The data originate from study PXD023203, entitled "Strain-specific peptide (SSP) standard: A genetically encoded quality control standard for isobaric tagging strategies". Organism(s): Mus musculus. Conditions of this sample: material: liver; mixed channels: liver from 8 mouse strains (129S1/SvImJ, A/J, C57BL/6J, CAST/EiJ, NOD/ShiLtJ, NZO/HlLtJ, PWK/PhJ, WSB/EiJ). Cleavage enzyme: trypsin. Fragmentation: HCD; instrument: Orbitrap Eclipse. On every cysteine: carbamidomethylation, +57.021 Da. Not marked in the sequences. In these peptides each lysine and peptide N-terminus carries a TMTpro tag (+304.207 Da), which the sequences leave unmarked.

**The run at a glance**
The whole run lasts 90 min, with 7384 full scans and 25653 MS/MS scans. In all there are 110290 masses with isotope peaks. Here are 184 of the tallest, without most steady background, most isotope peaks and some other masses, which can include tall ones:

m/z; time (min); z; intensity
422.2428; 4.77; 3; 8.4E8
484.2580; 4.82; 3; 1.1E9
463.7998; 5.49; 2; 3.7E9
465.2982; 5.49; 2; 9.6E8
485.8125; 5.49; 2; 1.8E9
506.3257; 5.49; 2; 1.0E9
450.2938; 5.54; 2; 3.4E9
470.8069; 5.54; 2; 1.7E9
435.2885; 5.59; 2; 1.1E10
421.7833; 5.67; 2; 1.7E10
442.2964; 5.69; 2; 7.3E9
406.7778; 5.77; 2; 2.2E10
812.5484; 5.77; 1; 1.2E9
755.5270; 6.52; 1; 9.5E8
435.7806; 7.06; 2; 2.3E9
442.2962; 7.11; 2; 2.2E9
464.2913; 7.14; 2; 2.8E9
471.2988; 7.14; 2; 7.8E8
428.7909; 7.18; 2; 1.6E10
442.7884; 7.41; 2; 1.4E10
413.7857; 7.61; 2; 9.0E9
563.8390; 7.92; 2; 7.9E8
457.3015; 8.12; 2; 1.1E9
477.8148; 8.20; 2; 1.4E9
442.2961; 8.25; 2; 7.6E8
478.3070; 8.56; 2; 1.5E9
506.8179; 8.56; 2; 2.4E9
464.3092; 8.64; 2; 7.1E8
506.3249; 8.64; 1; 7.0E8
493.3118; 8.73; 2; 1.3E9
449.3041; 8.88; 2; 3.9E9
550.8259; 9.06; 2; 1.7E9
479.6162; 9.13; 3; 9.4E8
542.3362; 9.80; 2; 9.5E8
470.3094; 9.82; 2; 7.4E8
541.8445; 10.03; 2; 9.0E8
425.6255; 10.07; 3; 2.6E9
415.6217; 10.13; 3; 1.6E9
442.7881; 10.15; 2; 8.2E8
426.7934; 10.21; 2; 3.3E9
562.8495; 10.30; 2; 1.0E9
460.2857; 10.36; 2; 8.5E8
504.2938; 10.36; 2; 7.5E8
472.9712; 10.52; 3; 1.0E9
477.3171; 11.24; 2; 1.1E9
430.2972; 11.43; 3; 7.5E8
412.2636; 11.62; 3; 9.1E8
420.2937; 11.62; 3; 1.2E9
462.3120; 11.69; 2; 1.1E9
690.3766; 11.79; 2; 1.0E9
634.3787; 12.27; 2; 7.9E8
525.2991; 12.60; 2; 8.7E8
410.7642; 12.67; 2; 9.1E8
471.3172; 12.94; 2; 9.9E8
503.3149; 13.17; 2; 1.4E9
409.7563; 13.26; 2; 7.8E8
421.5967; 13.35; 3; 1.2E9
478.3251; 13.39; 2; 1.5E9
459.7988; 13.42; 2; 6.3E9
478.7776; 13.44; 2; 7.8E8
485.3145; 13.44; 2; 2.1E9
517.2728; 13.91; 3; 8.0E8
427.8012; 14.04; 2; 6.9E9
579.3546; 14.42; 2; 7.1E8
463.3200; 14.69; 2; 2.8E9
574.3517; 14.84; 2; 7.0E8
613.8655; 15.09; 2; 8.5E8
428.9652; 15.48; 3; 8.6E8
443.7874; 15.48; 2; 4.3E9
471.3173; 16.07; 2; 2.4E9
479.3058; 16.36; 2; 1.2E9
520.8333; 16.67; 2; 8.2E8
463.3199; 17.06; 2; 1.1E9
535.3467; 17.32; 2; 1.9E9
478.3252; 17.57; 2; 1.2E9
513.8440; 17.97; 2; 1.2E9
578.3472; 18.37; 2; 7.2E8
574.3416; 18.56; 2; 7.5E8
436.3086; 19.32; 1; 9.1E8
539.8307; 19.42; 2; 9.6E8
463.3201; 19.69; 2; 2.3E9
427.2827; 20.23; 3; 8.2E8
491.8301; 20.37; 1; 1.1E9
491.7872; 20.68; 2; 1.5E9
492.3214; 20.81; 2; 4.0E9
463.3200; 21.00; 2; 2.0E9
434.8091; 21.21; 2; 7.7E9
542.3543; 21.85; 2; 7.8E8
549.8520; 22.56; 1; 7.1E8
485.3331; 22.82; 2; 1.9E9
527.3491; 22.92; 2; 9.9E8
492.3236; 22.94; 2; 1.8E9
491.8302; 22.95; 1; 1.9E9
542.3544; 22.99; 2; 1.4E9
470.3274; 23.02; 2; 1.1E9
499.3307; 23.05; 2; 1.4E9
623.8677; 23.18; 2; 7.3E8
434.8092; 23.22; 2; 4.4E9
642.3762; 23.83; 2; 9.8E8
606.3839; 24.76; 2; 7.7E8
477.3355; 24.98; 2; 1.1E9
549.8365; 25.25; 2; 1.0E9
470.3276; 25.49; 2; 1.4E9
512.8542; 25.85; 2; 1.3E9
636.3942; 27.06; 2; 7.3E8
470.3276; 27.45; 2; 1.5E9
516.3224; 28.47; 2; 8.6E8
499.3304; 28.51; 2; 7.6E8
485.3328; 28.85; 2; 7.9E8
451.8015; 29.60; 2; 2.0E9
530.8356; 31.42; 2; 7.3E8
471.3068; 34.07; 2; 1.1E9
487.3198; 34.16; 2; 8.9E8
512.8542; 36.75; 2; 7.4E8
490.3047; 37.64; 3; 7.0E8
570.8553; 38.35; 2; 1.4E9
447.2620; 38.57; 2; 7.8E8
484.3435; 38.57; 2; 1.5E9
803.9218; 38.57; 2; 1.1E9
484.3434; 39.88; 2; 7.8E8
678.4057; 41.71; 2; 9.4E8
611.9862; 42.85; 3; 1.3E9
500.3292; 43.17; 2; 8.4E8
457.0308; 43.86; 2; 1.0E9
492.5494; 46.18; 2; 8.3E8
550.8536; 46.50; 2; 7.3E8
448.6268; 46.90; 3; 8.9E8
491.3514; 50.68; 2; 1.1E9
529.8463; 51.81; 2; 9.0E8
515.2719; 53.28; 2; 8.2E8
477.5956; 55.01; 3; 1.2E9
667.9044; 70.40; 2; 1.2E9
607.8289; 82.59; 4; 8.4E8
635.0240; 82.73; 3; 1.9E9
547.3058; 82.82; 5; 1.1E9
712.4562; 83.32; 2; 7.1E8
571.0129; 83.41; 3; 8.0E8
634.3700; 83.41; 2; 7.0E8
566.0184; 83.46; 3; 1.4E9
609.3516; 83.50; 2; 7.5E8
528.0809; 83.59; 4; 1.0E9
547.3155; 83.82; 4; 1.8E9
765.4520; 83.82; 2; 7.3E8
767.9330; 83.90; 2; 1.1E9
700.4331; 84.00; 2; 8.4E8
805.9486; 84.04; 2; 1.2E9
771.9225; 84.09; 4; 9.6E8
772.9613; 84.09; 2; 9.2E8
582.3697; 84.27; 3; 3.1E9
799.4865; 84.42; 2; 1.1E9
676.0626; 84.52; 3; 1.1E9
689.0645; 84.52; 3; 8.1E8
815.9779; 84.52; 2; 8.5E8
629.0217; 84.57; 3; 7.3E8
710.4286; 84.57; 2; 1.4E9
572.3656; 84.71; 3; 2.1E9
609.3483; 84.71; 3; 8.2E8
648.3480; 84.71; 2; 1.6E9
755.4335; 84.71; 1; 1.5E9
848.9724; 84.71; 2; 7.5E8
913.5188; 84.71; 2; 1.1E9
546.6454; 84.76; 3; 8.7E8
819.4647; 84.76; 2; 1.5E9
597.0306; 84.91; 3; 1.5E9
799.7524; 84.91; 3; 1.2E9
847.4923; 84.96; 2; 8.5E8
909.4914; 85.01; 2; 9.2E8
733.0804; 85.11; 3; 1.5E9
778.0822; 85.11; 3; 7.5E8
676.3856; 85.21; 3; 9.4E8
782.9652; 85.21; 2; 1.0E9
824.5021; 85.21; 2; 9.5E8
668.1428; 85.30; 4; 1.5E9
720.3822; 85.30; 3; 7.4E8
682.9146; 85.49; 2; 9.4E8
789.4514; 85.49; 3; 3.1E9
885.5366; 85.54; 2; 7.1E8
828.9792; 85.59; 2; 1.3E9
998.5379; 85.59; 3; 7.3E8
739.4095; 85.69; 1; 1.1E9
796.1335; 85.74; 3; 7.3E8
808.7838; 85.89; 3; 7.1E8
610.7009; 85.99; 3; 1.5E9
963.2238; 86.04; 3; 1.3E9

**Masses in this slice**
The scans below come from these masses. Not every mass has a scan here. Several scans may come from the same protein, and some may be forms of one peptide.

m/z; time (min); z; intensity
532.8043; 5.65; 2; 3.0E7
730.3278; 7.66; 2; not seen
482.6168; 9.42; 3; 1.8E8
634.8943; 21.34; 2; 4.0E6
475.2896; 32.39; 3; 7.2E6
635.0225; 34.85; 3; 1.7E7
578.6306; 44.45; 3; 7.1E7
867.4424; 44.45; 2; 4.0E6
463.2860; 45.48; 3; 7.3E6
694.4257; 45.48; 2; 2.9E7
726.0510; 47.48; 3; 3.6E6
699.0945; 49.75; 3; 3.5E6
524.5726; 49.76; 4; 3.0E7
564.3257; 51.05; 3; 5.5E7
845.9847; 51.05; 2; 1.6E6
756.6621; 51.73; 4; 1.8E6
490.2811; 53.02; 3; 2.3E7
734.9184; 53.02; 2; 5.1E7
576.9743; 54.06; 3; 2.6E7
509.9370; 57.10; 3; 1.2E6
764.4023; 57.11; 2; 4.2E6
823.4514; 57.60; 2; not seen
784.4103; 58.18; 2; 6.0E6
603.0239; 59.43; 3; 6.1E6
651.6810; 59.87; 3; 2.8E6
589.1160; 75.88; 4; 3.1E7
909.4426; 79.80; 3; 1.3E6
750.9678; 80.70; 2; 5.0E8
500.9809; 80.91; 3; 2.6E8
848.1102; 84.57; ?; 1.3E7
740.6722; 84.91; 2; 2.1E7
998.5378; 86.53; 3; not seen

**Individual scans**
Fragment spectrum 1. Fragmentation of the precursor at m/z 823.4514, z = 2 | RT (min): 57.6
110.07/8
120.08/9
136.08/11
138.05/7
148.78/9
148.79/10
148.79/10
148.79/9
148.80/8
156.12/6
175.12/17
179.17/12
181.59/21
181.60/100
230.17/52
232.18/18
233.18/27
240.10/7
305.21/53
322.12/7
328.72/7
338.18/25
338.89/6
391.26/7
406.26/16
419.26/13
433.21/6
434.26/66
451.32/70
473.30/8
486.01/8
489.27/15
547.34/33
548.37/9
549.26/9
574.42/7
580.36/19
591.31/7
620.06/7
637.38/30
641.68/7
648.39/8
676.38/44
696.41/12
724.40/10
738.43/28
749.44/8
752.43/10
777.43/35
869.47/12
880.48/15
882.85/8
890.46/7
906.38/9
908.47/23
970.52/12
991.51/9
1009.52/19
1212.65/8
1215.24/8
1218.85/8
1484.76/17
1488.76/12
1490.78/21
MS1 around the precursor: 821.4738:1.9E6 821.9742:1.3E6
Peptide call: ELETMTGEK - secure
Protein: Fatty acid-binding protein, liver (Fabp1, P12710)
Labelled peaks: 305.21 is intact tag, 406.26 is a1, 434.26 is b1, 451.32 is y1, 547.34 is b2, 580.36 is y2, 637.38 is y3, 648.39 is a3, 676.38 is b3, 738.43 is y4, 749.44 is a4, 777.43 is b4, 869.47 is y5, 880.48 is a5, 890.46 is b5-H2O, 908.47 is b5, 970.52 is y6, 991.51 is b6-H2O, 1009.52 is b6, 1212.65 is y8

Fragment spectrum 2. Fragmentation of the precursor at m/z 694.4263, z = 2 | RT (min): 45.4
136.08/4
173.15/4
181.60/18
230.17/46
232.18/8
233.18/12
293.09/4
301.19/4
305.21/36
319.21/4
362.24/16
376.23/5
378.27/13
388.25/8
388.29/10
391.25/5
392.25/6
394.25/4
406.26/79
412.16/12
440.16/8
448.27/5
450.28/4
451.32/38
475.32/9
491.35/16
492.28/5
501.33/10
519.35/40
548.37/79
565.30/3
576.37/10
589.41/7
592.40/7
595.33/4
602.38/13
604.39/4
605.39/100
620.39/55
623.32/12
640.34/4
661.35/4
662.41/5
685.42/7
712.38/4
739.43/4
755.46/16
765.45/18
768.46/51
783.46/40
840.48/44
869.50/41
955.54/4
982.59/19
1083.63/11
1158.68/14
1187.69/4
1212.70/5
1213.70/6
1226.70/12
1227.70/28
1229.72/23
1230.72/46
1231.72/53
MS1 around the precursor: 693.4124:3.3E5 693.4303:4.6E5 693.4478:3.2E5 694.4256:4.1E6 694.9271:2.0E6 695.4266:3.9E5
Peptide call: TITYGPK - secure
Protein: Fatty acid-binding protein, liver (Fabp1, P12710)
Labelled peaks: 136.08 is imm Y, 305.21 is intact tag, 378.27 is a1, 406.26 is b1, 451.32 is y1, 491.35 is a2, 501.33 is b2-H2O, 519.35 is b2, 548.37 is y2, 592.40 is a3, 602.38 is b3-H2O, 605.39 is y3, 620.39 is b3, 685.42 is parent-H2O++, 755.46 is a4, 765.45 is b4-H2O, 768.46 is y4, 783.46 is b4, 840.48 is b5, 869.50 is y5, 982.59 is y6

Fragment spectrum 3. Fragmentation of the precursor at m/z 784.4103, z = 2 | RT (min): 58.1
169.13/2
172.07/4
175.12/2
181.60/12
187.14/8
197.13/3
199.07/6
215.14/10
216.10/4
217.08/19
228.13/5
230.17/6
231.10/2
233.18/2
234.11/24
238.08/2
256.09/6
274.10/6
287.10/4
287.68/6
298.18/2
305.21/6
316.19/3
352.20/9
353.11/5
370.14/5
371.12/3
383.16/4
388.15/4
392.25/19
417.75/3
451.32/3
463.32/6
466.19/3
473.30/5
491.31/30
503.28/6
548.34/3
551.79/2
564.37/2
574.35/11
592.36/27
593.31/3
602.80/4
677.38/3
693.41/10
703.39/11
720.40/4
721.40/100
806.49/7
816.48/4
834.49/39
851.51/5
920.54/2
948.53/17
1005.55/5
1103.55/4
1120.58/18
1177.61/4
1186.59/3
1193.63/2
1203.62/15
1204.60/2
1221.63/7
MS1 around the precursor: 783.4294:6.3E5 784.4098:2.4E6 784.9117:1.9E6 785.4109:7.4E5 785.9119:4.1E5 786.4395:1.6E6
Peptide call: SVTELNGDTITN - secure
Protein: Fatty acid-binding protein, liver (Fabp1, P12710)
Labelled peaks: 172.07 is int(NG), 187.14 is int(TI-CO), 197.13 is int(TI-H2O), 215.14 is int(TI), 216.10 is y2-H2O, 217.08 is y2-NH3, 228.13 is int(LN), 231.10 is int(TE), 234.11 is y2, 256.09 is int(GDT-H2O), 274.10 is int(GDT), 287.10 is int(NGD), 298.18 is int(TIT-H2O), 305.21 is intact tag, 316.19 is int(TIT), 388.15 is int(NGDT), 392.25 is b1, 463.32 is a2, 473.30 is b2-H2O, 491.31 is b2, 564.37 is a3, 574.35 is b3-H2O, 592.36 is b3, 693.41 is a4, 703.39 is b4-H2O, 721.40 is b4, 806.49 is a5, 816.48 is b5-H2O, 834.49 is b5, 920.54 is a6, 948.53 is b6, 1005.55 is b7, 1103.55 is b8-NH3, 1120.58 is b8, 1193.63 is a9, 1203.62 is b9-H2O, 1204.60 is b9-NH3, 1221.63 is b9

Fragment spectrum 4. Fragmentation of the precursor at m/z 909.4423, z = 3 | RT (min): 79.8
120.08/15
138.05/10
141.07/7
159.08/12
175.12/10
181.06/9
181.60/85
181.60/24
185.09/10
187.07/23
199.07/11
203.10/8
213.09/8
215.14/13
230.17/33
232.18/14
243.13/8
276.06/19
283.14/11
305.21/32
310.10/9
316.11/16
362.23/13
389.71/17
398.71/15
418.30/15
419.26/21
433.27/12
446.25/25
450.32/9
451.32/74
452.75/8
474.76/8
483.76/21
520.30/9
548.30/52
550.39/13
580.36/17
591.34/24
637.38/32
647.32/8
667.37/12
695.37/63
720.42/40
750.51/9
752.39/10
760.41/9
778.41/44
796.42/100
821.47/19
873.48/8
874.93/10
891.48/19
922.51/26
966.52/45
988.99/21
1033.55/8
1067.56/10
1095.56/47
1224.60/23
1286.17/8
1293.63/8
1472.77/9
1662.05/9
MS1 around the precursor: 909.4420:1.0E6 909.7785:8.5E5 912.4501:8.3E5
Peptide call: NEFTLGEECELETMTGEK as its M+1 isotope - secure
Protein: Fatty acid-binding protein, liver (Fabp1, P12710)
Labelled peaks: 120.08 is imm F, 141.07 is int(TG-H2O), 159.08 is int(TG), 187.07 is int(GE), 215.14 is int(TL), 243.13 is int(EL), 305.21 is intact tag, 316.11 is int(GEE), 419.26 is b1, 451.32 is y1, 520.30 is a2, 548.30 is b2, 580.36 is y2, 637.38 is y3, 667.37 is a3, 695.37 is b3, 720.42 is y4-H2O, 778.41 is b4-H2O, 796.42 is b4, 891.48 is b5-H2O, 966.52 is b6, 1067.56 is a7, 1095.56 is b7, 1224.60 is b8

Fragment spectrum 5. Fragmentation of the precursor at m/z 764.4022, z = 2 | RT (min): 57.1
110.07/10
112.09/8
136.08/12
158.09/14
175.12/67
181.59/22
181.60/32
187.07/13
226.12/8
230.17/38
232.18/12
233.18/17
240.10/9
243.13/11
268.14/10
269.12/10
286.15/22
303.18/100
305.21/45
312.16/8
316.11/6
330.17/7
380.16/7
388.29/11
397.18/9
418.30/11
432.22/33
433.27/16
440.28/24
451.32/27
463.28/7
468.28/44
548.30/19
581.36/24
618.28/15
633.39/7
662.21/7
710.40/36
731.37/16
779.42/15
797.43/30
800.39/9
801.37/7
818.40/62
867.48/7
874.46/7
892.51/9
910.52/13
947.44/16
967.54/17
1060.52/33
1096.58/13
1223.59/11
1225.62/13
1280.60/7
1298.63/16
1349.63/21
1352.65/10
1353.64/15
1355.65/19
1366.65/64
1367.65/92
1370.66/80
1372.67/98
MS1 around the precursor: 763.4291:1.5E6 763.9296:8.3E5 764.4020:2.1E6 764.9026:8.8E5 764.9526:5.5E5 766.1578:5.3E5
Peptide call: YLESLGEEQR - secure
Protein: Nucleobindin-1 (Nucb1, Q02819)
Labelled peaks: 112.09 is imm R-NH3, 136.08 is imm Y, 158.09 is y1-NH3, 175.12 is y1, 187.07 is int(GE), 243.13 is int(LE), 286.15 is y2-NH3, 303.18 is y2, 305.21 is intact tag, 312.16 is int(LES-H2O), 316.11 is int(GEE), 330.17 is int(LES), 432.22 is y3, 440.28 is a1, 468.28 is b1, 581.36 is b2, 618.28 is y5, 710.40 is b3, 731.37 is y6, 779.42 is b4-H2O, 797.43 is b4, 800.39 is y7-H2O, 801.37 is y7-NH3, 818.40 is y7, 892.51 is b5-H2O, 910.52 is b5, 947.44 is y8, 967.54 is b6, 1060.52 is y9, 1096.58 is b7, 1225.62 is b8

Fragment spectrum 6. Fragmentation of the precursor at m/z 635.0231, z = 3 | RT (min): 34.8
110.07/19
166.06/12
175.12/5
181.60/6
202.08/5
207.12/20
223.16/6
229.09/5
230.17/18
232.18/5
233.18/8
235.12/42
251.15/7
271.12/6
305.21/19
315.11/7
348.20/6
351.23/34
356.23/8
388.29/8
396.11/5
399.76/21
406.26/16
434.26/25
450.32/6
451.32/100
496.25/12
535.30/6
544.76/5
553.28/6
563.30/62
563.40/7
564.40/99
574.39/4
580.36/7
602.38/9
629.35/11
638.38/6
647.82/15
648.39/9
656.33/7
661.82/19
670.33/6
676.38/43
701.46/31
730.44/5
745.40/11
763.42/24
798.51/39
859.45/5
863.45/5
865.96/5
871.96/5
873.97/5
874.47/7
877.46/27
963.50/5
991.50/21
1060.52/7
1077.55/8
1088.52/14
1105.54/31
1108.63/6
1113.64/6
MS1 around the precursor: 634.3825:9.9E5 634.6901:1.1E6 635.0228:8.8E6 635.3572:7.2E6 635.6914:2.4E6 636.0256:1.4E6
Peptide call: EEISNNNPHLK - secure
Protein: GrpE protein homolog 1, mitochondrial (Grpel1, Q99LP6)
Labelled peaks: 110.07 is imm H, 202.08 is int(SN), 207.12 is int(PH-CO), 223.16 is int(HL-CO), 229.09 is int(NN), 235.12 is int(PH), 251.15 is int(HL), 305.21 is intact tag, 348.20 is int(PHL), 351.23 is y3++, 399.76 is y4++, 406.26 is a1, 434.26 is b1, 451.32 is y1, 535.30 is a2, 563.30 is b2, 564.40 is y2, 629.35 is parent-NH3+++, 648.39 is a3, 661.82 is b9-NH3++, 670.33 is b9++, 676.38 is b3, 701.46 is y3, 745.40 is b4-H2O, 763.42 is b4, 798.51 is y4, 859.45 is b5-H2O, 877.46 is b5, 963.50 is a6, 991.50 is b6, 1077.55 is a7, 1088.52 is b7-NH3, 1105.54 is b7

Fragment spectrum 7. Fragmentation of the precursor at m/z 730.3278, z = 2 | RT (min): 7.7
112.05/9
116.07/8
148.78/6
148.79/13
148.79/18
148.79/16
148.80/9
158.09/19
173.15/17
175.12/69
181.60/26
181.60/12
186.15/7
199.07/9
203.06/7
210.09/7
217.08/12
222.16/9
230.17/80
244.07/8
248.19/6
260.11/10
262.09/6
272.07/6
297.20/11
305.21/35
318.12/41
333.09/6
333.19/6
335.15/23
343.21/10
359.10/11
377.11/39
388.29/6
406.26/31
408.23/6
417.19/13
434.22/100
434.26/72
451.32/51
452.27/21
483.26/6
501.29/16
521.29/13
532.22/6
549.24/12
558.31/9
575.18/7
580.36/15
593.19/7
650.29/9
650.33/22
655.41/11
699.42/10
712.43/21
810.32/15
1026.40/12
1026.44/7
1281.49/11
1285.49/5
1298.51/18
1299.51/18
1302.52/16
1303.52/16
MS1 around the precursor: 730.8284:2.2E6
Peptide call: ESECTDVCR - secure
Protein: Solute carrier organic anion transporter family member 1A1 (Slco1a1, Q9QXZ6)
Labelled peaks: 158.09 is y1-NH3, 175.12 is y1, 199.07 is int(SE-H2O), 217.08 is int(SE), 244.07 is int(CT-H2O), 260.11 is int(VC), 262.09 is int(CT), 305.21 is intact tag, 318.12 is y2-NH3, 335.15 is y2, 359.10 is int(SEC-H2O), 377.11 is int(SEC), 406.26 is a1, 417.19 is y3-NH3, 434.22 is y3, 434.26 is b1, 521.29 is b2, 532.22 is y4-NH3, 549.24 is y4, 650.29 is y5, 650.33 is b3, 810.32 is y6, 1026.40 is y8, 1026.44 is b6

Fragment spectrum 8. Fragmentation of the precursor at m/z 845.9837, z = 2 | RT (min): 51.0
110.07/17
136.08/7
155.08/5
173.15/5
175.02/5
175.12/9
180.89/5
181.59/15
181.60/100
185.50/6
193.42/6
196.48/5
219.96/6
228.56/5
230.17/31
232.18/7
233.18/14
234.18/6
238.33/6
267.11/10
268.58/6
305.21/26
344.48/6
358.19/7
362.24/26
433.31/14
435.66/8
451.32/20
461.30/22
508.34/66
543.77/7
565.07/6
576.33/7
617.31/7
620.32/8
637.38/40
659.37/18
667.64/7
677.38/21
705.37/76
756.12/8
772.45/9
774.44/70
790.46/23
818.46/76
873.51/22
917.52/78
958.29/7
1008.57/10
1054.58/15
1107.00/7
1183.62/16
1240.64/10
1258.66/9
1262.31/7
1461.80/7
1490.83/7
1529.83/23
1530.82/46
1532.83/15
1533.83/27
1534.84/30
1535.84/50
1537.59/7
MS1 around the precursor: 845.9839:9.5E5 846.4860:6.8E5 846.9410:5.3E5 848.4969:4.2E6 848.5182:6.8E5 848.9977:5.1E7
Peptide call: GVS[Formyl]EIVHEGK - probable
Protein: Fatty acid-binding protein, liver (Fabp1, P12710)
Labelled peaks: 110.07 is imm H, 267.11 is int(HE), 305.21 is intact tag, 362.24 is b1, 433.31 is a2, 451.32 is y1, 461.30 is b2, 508.34 is y2, 576.33 is b3, 637.38 is y3, 677.38 is a4, 705.37 is b4, 774.44 is y4, 790.46 is a5, 818.46 is b5, 873.51 is y5, 917.52 is b6, 1054.58 is b7, 1183.62 is b8, 1240.64 is b9

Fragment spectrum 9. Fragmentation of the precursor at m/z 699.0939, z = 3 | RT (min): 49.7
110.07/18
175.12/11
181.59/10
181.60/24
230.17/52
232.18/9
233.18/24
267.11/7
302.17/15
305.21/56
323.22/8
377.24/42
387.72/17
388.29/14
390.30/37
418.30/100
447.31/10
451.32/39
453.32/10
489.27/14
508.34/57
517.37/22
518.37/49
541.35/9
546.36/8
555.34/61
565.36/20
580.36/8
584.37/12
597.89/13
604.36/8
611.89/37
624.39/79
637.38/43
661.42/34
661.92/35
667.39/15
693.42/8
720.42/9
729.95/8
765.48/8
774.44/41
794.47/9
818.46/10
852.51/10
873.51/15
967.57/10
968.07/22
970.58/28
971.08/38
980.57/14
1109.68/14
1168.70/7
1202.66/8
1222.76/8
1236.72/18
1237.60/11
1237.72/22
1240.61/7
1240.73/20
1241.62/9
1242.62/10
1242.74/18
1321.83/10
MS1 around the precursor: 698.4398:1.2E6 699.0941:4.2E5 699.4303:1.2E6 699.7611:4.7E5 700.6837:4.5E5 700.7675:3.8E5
Compared with scan 8, this peptide measures about 404.31 Da heavier. Recurring here: scan 8's y1, y2, y3, y4 and y5. Moved by the same mass: that scan's b4 to 1109.68 (b5 here), b5 to 1222.76 (b6 here), b6 to 1321.83 (b7 here).
Peptide call: KGVSEIVHEGK - secure
Protein: Fatty acid-binding protein, liver (Fabp1, P12710)
Labelled peaks: 110.07 is imm H, 305.21 is intact tag, 387.72 is y4++, 447.31 is b3++, 451.32 is y1, 508.34 is y2, 555.34 is b5++, 611.89 is b6++, 637.38 is y3, 661.42 is b7++, 661.92 is b7++ isotope, 693.42 is parent-NH3+++, 729.95 is b8++, 774.44 is y4, 794.47 is b9++, 873.51 is y5, 1109.68 is b5, 1202.66 is y8, 1222.76 is b6, 1321.83 is b7

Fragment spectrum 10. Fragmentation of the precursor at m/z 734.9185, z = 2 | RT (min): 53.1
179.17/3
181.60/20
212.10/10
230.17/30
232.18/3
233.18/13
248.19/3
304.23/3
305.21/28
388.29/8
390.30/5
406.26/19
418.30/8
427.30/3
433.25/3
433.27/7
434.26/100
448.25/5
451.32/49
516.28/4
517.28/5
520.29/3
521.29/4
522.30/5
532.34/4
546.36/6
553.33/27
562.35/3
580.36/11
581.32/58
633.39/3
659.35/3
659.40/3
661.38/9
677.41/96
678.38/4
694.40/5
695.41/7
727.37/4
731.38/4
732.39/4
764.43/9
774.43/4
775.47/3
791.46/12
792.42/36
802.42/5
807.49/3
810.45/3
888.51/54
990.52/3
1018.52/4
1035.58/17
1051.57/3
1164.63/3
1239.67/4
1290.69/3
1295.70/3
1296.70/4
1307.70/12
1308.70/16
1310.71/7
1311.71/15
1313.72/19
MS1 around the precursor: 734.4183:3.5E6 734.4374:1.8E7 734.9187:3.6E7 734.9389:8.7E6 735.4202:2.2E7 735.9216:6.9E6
Peptide call: EFPNPEK - secure
Protein: Cytochrome P450 2C37 (Cyp2c37, P56654) (or a close relative)
Labelled peaks: 212.10 is int(PN), 305.21 is intact tag, 406.26 is a1, 434.26 is b1, 451.32 is y1, 553.33 is a2, 562.35 is y2-H2O, 580.36 is y2, 581.32 is b2, 659.40 is y3-H2O, 677.41 is y3, 678.38 is b3, 764.43 is a4, 774.43 is y4-NH3, 791.46 is y4, 792.42 is b4, 888.51 is y5, 990.52 is a6, 1018.52 is b6, 1035.58 is y6

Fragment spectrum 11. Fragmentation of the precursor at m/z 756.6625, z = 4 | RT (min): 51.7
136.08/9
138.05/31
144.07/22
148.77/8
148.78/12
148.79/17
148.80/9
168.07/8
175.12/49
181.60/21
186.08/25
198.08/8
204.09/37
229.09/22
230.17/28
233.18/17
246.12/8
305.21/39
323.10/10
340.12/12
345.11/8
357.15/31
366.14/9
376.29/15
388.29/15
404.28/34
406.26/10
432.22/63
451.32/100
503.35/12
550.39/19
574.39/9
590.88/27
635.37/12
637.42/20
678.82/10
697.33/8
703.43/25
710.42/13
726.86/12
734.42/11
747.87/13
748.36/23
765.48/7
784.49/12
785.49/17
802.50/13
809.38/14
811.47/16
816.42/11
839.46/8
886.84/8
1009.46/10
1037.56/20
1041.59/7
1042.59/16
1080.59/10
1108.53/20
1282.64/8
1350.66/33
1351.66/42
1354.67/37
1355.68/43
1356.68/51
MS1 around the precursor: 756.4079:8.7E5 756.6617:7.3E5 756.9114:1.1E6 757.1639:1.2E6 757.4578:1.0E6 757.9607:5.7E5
Peptide call: TQTLKPTQDPTECVK with O-linked sugar of composition HexNAc1Hex1 (+365.132 Da); the site is not settled - probable
Protein: Solute carrier organic anion transporter family member 1A1 (Slco1a1, Q9QXZ6) (or a close relative)
Labelled peaks: 138.05 is ox HexNAc fragment, 144.07 is ox HexNAc fragment, 168.07 is ox HexNAc-2H2O, 186.08 is ox HexNAc-H2O, 204.09 is ox HexNAc, 305.21 is intact tag, 366.14 is ox HexHexNAc, 406.26 is b1, 451.32 is y1, 550.39 is y2, 590.88 is b5++, 635.37 is b3, 710.42 is y3, 811.47 is b9++, 839.46 is y4, 886.84 is Y0+++, 1037.56 is y6

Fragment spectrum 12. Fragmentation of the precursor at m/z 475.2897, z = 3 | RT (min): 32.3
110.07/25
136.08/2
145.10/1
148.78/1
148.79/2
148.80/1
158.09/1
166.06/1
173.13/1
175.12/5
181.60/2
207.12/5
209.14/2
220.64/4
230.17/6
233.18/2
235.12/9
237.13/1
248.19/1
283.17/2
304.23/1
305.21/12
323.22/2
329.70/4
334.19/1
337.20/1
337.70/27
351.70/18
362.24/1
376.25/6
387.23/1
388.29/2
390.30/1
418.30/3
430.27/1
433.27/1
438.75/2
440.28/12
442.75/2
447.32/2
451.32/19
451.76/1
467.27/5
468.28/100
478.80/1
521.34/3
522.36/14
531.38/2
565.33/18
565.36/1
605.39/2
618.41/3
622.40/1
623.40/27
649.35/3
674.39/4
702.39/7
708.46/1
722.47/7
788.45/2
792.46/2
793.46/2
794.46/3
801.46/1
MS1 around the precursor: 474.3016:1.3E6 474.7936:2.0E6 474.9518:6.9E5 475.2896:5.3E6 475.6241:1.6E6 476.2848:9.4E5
Peptide call: YPHVTAK - secure
Protein: Cytochrome P450 2C37 (Cyp2c37, P56654) (or a close relative)
Labelled peaks: 110.07 is imm H, 136.08 is imm Y, 207.12 is int(PH-CO), 209.14 is int(HV-CO), 235.12 is int(PH), 237.13 is int(HV), 305.21 is intact tag, 334.19 is int(PHV), 351.70 is b3++, 430.27 is y5++, 440.28 is a1, 442.75 is b5-H2O++, 451.32 is y1, 451.76 is b5++, 468.28 is b1, 478.80 is y6++, 522.36 is y2, 565.33 is b2, 605.39 is y3-H2O, 623.40 is y3, 674.39 is a3, 702.39 is b3, 722.47 is y4, 801.46 is b4

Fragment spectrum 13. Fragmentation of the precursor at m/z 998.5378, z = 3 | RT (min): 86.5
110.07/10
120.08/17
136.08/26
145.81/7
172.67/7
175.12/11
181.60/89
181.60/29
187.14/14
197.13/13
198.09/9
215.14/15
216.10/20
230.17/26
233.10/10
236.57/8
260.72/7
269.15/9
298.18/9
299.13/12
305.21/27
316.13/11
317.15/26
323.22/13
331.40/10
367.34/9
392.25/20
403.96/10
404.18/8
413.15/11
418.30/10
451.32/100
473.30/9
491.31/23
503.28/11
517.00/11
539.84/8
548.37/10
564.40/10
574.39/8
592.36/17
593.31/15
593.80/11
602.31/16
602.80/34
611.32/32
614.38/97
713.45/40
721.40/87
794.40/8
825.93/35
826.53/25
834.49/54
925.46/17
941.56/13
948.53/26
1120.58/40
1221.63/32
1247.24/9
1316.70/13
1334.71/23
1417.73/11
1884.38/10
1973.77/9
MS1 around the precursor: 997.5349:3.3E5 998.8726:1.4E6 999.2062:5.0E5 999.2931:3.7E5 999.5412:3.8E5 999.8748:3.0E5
Compared with scan 3, the neutral mass is about 1425.79 Da heavier. Recurring here: scan 3's b1, b2, b3, b4, b5, b6, b8 and b9.
Peptide call: SVTELNGDTITNTMTLGDIVYK - secure
Protein: Fatty acid-binding protein, liver (Fabp1, P12710)
Labelled peaks: 136.08 is imm Y, 187.14 is int(TI-CO), 197.13 is int(TI-H2O), 198.09 is int(TN-H2O), 215.14 is int(TI), 216.10 is int(TN), 233.10 is int(TM), 299.13 is int(TNT-H2O), 305.21 is intact tag, 317.15 is int(TNT), 392.25 is b1, 451.32 is y1, 473.30 is b2-H2O, 491.31 is b2, 592.36 is b3, 614.38 is y2, 713.45 is y3, 721.40 is b4, 826.53 is y4, 834.49 is b5, 941.56 is y5, 948.53 is b6, 1120.58 is b8, 1221.63 is b9, 1316.70 is b10-H2O, 1334.71 is b10

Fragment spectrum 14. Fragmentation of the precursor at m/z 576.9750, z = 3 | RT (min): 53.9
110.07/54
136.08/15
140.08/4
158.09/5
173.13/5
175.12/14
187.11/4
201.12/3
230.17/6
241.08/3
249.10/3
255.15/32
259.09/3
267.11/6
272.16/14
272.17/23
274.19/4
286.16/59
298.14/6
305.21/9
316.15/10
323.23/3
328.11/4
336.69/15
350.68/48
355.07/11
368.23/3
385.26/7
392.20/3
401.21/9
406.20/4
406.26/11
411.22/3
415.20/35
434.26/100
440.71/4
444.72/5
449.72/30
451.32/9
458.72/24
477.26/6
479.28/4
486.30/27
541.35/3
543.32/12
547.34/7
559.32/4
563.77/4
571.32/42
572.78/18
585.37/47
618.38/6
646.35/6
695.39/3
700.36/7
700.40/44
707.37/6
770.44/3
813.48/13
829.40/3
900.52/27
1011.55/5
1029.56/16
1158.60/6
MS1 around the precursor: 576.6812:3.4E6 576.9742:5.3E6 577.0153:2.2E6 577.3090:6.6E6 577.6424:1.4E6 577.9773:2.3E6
Peptide call: EHEESLDVTIPR - secure
Protein: Cytochrome P450 2C37 (Cyp2c37, P56654) (or a close relative)
Labelled peaks: 110.07 is imm H, 158.09 is y1-NH3, 173.13 is int(SL-CO), 175.12 is y1, 201.12 is int(SL), 241.08 is int(EE-H2O), 249.10 is int(HE-H2O), 255.15 is y2-NH3, 259.09 is int(EE), 267.11 is int(HE), 272.17 is y2, 286.16 is b2++, 298.14 is int(SLD-H2O), 305.21 is intact tag, 316.15 is int(SLD), 350.68 is b3++, 368.23 is y3-NH3, 385.26 is y3, 406.20 is b4-H2O++, 406.26 is a1, 415.20 is b4++, 434.26 is b1, 449.72 is b5-H2O++, 458.72 is b5++, 486.30 is y4, 543.32 is a2, 563.77 is b7-H2O++, 571.32 is b2, 572.78 is b7++, 585.37 is y5, 700.36 is b3, 700.40 is y6, 813.48 is y7, 829.40 is b4, 900.52 is y8, 1011.55 is y9-H2O, 1029.56 is y9, 1158.60 is y10

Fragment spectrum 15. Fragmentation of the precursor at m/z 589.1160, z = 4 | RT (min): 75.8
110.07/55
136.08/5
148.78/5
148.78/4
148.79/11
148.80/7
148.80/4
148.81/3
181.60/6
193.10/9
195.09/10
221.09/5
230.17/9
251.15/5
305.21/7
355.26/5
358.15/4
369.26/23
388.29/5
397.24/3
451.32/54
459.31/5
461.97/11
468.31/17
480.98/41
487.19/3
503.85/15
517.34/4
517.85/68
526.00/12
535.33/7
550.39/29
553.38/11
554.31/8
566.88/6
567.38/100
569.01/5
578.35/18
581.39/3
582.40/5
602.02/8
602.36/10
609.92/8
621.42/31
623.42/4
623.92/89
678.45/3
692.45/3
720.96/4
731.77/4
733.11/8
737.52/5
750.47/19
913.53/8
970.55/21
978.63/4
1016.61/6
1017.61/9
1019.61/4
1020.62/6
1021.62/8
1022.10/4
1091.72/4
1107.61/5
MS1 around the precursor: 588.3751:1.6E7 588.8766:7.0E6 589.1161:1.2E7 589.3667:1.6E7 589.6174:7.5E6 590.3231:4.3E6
Peptide call: KPTVVLHGYEAVK - secure
Protein: Cytochrome P450 2C37 (Cyp2c37, P56654) (or a close relative)
Labelled peaks: 110.07 is imm H, 136.08 is imm Y, 193.10 is int(GY-CO), 195.09 is int(HG), 221.09 is int(GY), 251.15 is int(LH), 305.21 is intact tag, 358.15 is int(HGY), 369.26 is b1++, 397.24 is int(PTVV), 451.32 is y1, 459.31 is b3-H2O++, 461.97 is b7+++, 468.31 is b3++, 480.98 is b8+++, 487.19 is int(HGYE), 517.85 is b4++, 535.33 is b9+++, 550.39 is y2, 554.31 is y7++, 567.38 is b5++, 578.35 is b10+++, 602.02 is b11+++, 602.36 is b11+++ isotope, 621.42 is y3, 623.92 is b6++, 692.45 is b7++, 720.96 is b8++, 737.52 is b1, 750.47 is y4, 913.53 is y5, 970.55 is y6, 1107.61 is y7

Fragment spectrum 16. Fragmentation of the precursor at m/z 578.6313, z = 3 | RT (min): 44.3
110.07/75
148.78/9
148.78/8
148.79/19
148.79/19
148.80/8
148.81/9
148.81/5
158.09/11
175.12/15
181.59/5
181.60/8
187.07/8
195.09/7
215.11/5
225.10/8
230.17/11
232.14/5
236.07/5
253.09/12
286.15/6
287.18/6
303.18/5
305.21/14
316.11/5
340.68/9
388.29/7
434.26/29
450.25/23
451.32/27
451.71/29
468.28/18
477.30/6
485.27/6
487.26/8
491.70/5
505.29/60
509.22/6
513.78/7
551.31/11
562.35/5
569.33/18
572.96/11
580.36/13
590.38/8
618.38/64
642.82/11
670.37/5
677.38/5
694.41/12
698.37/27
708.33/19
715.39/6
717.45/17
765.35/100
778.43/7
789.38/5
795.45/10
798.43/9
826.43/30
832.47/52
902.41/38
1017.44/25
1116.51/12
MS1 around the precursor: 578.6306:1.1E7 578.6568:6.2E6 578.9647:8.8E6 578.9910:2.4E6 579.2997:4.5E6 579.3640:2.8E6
Peptide call: EALVDHGEEFAGR - secure
Protein: Cytochrome P450 2C37 (Cyp2c37, P56654) (or a close relative)
Labelled peaks: 110.07 is imm H, 158.09 is y1-NH3, 175.12 is y1, 187.07 is int(GE), 195.09 is int(HG), 215.11 is y2-NH3, 225.10 is int(DH-CO), 232.14 is y2, 253.09 is int(DH), 286.15 is y3-NH3, 303.18 is y3, 305.21 is intact tag, 316.11 is int(GEE), 434.26 is b1, 450.25 is y4, 451.71 is y8++, 477.30 is a2, 485.27 is b6++, 505.29 is b2, 509.22 is y9++, 513.78 is b7++, 572.96 is parent-NH3+++, 590.38 is a3, 618.38 is b3, 642.82 is b9++, 708.33 is y6, 717.45 is b4, 765.35 is y7, 832.47 is b5, 902.41 is y8, 1017.44 is y9, 1116.51 is y10

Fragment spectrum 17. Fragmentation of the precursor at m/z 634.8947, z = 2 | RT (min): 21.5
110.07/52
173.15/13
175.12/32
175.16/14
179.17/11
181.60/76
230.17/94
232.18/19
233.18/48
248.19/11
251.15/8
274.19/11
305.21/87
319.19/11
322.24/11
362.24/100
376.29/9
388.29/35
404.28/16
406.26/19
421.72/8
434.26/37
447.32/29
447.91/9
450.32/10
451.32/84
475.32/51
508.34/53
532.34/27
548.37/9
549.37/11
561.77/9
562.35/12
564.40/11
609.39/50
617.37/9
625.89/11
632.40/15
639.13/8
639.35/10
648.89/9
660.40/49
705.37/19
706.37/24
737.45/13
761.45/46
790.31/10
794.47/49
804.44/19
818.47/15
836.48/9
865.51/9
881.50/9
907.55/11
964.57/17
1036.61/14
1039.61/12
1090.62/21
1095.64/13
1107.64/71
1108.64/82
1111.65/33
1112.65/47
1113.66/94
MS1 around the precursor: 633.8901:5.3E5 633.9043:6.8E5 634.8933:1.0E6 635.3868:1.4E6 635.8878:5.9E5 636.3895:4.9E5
Peptide call: GIGQTGK - secure
Protein: Scavenger receptor class B member 1 (Scarb1, Q61009)
Labelled peaks: 305.21 is intact tag, 362.24 is b1, 447.32 is a2, 451.32 is y1, 475.32 is b2, 508.34 is y2, 532.34 is b3, 609.39 is y3, 625.89 is parent-H2O++, 632.40 is a4, 660.40 is b4, 737.45 is y4, 761.45 is b5, 794.47 is y5, 818.47 is b6, 907.55 is y6

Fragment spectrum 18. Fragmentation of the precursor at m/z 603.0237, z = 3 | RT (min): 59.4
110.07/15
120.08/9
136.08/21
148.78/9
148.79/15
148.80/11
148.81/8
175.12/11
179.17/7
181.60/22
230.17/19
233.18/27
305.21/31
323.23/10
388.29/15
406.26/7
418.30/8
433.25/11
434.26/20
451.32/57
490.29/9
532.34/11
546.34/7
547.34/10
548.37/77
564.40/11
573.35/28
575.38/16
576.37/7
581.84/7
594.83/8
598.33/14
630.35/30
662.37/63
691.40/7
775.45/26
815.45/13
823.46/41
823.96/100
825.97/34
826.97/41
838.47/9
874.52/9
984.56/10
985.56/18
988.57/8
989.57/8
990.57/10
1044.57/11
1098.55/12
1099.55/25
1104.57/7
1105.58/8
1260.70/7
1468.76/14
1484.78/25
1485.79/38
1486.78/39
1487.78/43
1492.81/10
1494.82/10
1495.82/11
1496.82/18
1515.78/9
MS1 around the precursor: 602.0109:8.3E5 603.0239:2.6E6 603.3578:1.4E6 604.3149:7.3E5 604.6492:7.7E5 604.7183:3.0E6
Peptide call: EIDLVNRDPK - secure
Protein: Caveolin-1 (Cav1, P49817) (or a close relative)
Labelled peaks: 305.21 is intact tag, 406.26 is a1, 434.26 is b1, 451.32 is y1, 547.34 is b2, 548.37 is y2, 573.35 is y7++, 630.35 is b8++, 662.37 is b3, 775.45 is b4, 874.52 is b5, 988.57 is b6, 989.57 is b6 isotope, 990.57 is b6 2nd isotope

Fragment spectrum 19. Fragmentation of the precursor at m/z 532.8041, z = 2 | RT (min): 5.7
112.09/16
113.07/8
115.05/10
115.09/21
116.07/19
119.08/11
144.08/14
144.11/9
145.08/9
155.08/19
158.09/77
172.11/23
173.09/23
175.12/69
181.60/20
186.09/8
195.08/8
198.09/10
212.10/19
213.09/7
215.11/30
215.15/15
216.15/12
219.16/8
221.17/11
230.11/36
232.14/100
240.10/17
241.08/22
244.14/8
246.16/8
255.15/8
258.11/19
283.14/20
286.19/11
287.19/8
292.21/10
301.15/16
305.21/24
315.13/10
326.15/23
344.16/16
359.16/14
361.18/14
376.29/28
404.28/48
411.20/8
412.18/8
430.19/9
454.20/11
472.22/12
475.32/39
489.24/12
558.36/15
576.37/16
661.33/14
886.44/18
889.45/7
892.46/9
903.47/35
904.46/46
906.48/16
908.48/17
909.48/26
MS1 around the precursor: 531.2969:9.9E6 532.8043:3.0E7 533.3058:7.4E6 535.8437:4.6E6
Peptide call: VATQEGR - secure
Protein: Solute carrier organic anion transporter family member 1A1 (Slco1a1, Q9QXZ6)
Labelled peaks: 112.09 is imm R-NH3, 158.09 is y1-NH3, 175.12 is y1, 215.11 is y2-NH3, 232.14 is y2, 283.14 is int(ATQ-H2O), 301.15 is int(ATQ), 305.21 is intact tag, 315.13 is int(QEG), 344.16 is y3-NH3, 359.16 is int(TQE), 361.18 is y3, 376.29 is a1, 404.28 is b1, 430.19 is int(ATQE), 472.22 is y4-NH3, 475.32 is b2, 489.24 is y4, 558.36 is b3-H2O, 576.37 is b3, 661.33 is y6

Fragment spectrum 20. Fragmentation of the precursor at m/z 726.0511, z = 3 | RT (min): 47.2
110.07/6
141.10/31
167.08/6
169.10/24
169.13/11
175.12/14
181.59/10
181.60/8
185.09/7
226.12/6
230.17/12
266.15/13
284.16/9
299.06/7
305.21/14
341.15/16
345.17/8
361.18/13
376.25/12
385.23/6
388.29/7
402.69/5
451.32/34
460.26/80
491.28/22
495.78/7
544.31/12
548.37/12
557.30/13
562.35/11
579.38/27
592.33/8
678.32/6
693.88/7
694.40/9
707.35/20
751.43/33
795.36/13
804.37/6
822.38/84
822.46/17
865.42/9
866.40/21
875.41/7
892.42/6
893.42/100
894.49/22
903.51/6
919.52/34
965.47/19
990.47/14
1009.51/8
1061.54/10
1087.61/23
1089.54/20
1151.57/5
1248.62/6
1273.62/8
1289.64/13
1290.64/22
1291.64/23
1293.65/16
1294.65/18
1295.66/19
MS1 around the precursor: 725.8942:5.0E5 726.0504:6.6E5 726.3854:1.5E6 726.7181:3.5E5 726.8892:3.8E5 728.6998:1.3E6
Peptide call: ADTDDAPVPAPAGDQK - secure
Protein: Nucleobindin-1 (Nucb1, Q02819)
Labelled peaks: 141.10 is int(AP-CO), 169.10 is int(AP), 226.12 is int(PAG), 266.15 is int(PAP), 305.21 is intact tag, 341.15 is int(PAGD), 376.25 is b1, 451.32 is y1, 460.26 is y6++, 491.28 is b2, 495.78 is y7++, 544.31 is y8++, 562.35 is y2-NH3, 579.38 is y2, 592.33 is b3, 694.40 is y3, 707.35 is b4, 751.43 is y4, 804.37 is b5-H2O, 822.38 is b5, 822.46 is y5, 865.42 is a6, 875.41 is b6-H2O, 893.42 is b6, 919.52 is y6, 990.47 is b7, 1061.54 is a8, 1087.61 is y8, 1089.54 is b8

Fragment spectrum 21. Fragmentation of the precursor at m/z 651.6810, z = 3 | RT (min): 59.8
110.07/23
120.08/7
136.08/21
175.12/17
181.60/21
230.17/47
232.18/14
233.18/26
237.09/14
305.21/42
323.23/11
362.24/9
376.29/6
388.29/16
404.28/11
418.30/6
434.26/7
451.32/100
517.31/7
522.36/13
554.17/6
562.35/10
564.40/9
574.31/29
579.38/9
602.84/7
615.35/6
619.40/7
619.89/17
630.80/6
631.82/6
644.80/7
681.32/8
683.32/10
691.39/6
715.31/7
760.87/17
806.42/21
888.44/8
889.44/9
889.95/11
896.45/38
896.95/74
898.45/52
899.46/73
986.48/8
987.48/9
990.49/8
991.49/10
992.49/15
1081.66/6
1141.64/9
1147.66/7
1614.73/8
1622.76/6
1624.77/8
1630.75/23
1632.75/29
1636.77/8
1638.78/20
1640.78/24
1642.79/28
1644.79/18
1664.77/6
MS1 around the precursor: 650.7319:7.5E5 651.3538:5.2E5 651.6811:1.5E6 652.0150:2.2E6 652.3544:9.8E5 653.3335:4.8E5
Peptide call: GLSEDTTEETLK with a sodium ion in place of a proton (+21.982 Da) (unlocalised) - probable
Protein: Nucleolin (Ncl, P09405)
Labelled peaks: 305.21 is intact tag, 362.24 is b1, 451.32 is y1, 562.35 is b3, 564.40 is y2, 574.31 is y7++, 631.82 is y8++, 691.39 is b4, 806.42 is b5

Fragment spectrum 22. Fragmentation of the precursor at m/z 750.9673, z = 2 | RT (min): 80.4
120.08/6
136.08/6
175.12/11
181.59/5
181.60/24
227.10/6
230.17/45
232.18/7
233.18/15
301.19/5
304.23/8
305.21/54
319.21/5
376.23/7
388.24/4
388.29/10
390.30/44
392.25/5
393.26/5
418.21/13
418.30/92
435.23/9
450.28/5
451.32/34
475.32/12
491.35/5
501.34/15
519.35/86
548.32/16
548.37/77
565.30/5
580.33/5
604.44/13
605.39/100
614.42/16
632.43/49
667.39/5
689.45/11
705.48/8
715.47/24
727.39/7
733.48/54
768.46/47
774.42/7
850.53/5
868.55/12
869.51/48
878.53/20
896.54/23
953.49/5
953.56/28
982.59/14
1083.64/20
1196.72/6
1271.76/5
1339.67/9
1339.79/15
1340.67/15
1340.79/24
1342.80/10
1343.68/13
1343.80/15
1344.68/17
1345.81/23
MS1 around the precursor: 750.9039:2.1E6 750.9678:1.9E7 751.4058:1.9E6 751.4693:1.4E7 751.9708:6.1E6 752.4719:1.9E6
Against scan 2, the neutral mass is about 113.08 Da heavier. Shared peaks include that scan's y1, y2, y3, y4, y5 and y6. Shifted by that mass: that scan's b1 to 519.35 (b2 here), b2 to 632.43 (b3 here), b3 to 733.48 (b4 here), b4 to 896.54 (b5 here), b5 to 953.56 (b6 here).
Peptide call: LTITYGPK - secure
Protein: Fatty acid-binding protein, liver (Fabp1, P12710)
Labelled peaks: 136.08 is imm Y, 305.21 is intact tag, 390.30 is a1, 418.30 is b1, 451.32 is y1, 491.35 is a2, 501.34 is b2-H2O, 519.35 is b2, 548.37 is y2, 604.44 is a3, 605.39 is y3, 614.42 is b3-H2O, 632.43 is b3, 705.48 is a4, 715.47 is b4-H2O, 733.48 is b4, 768.46 is y4, 868.55 is a5, 869.51 is y5, 878.53 is b5-H2O, 896.54 is b5, 953.56 is b6, 982.59 is y6, 1083.64 is y7

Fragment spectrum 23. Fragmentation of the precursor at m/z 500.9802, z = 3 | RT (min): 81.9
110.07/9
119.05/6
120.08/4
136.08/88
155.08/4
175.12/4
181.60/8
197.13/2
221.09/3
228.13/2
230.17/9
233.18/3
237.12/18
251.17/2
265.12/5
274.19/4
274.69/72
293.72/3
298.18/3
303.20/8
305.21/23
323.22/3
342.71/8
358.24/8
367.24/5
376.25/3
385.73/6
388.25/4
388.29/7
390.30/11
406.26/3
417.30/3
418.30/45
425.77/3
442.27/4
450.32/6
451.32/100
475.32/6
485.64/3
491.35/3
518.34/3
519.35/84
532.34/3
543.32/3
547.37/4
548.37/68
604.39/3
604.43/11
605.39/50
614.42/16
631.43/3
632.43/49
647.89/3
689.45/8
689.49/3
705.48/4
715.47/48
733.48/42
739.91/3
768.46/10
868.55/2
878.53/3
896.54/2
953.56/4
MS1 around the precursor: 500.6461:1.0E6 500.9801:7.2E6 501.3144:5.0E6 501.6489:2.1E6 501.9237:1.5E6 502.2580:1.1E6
Same neutral mass as scan 22, in a different charge state, but 2 min later. Shared peaks include that scan's b3, b4, b5, b6, y1, y2, y3 and y4.
Peptide call: LTITYGPK - secure
Protein: Fatty acid-binding protein, liver (Fabp1, P12710)
Labelled peaks: 136.08 is imm Y, 155.08 is int(GP), 221.09 is int(YG), 237.12 is int(TY-CO), 265.12 is int(TY), 274.69 is y2++, 303.20 is y3++, 305.21 is intact tag, 390.30 is a1, 418.30 is b1, 451.32 is y1, 491.35 is a2, 519.35 is b2, 548.37 is y2, 604.43 is a3, 605.39 is y3, 614.42 is b3-H2O, 632.43 is b3, 705.48 is a4, 715.47 is b4-H2O, 733.48 is b4, 768.46 is y4, 868.55 is a5, 878.53 is b5-H2O, 896.54 is b5, 953.56 is b6

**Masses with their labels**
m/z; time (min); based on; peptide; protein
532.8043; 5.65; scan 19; VATQEGR; Slco1a1
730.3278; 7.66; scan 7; ESECTDVCR; Slco1a1
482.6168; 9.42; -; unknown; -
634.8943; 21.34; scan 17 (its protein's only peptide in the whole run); GIGQTGK; Scarb1 (rests on one peptide)
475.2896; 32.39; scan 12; YPHVTAK; Cyp2c37 (or a close relative)
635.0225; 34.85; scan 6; EEISNNNPHLK; Grpel1
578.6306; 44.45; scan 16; EALVDHGEEFAGR; Cyp2c37 (or a close relative)
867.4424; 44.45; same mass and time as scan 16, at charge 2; EALVDHGEEFAGR; Cyp2c37 (or a close relative)
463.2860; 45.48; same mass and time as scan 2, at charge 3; TITYGPK; Fabp1
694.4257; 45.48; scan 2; TITYGPK; Fabp1
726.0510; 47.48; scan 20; ADTDDAPVPAPAGDQK; Nucb1
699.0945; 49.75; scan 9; KGVSEIVHEGK; Fabp1
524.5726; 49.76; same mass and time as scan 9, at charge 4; KGVSEIVHEGK; Fabp1
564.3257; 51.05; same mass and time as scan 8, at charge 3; GVS[Formyl]EIVHEGK; Fabp1
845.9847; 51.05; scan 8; GVS[Formyl]EIVHEGK; Fabp1
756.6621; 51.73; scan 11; TQTLKPTQDPTECVK with O-linked sugar of composition HexNAc1Hex1 (+365.132 Da); the site is not settled; Slco1a1 (or a close relative)
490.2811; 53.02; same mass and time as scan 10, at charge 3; EFPNPEK; Cyp2c37 (or a close relative)
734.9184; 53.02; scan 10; EFPNPEK; Cyp2c37 (or a close relative)
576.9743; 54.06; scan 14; EHEESLDVTIPR; Cyp2c37 (or a close relative)
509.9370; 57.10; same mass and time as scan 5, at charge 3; YLESLGEEQR; Nucb1
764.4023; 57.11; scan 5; YLESLGEEQR; Nucb1
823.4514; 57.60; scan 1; ELETMTGEK; Fabp1
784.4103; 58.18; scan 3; SVTELNGDTITN; Fabp1
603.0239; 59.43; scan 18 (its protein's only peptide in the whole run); EIDLVNRDPK; Cav1 (or a close relative) (rests on one peptide)
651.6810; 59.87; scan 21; GLSEDTTEETLK, carrying a sodium ion in place of a proton (+21.982 Da) at an undetermined site; Ncl
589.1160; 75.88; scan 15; KPTVVLHGYEAVK; Cyp2c37 (or a close relative)
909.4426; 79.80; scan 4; NEFTLGEECELETMTGEK as its M+1 isotope; Fabp1
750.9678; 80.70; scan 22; LTITYGPK; Fabp1
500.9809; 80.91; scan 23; LTITYGPK; Fabp1
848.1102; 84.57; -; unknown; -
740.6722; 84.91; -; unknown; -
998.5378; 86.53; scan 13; SVTELNGDTITNTMTLGDIVYK; Fabp1

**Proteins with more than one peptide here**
- Scans 1, 2, 3, 4, 8, 9, 13, 22 and 23: 8 peptides of Fatty acid-binding protein, liver (Fabp1, P12710). These scans cover residues 36-46, 50-57, 61-78 and 100-121 of its 127 residues.
- Scans 5 and 20: 2 peptides of Nucleobindin-1 (Nucb1, Q02819). These scans cover residues 189-198 and 420-435 of its 459 residues.
- Scans 7, 11 and 19: 3 peptides of Solute carrier organic anion transporter family member 1A1 (Slco1a1, Q9QXZ6). These scans cover residues 8-14, 137-151 and 648-656 of its 670 residues. 1 of the peptides could also come from a close relative.
- Scans 10, 12, 14, 15 and 16: 5 peptides of Cytochrome P450 2C37 (Cyp2c37, P56654). These scans cover residues 72-97, 250-261, 316-322 and 400-406 of its 490 residues. Each could also come from a close relative.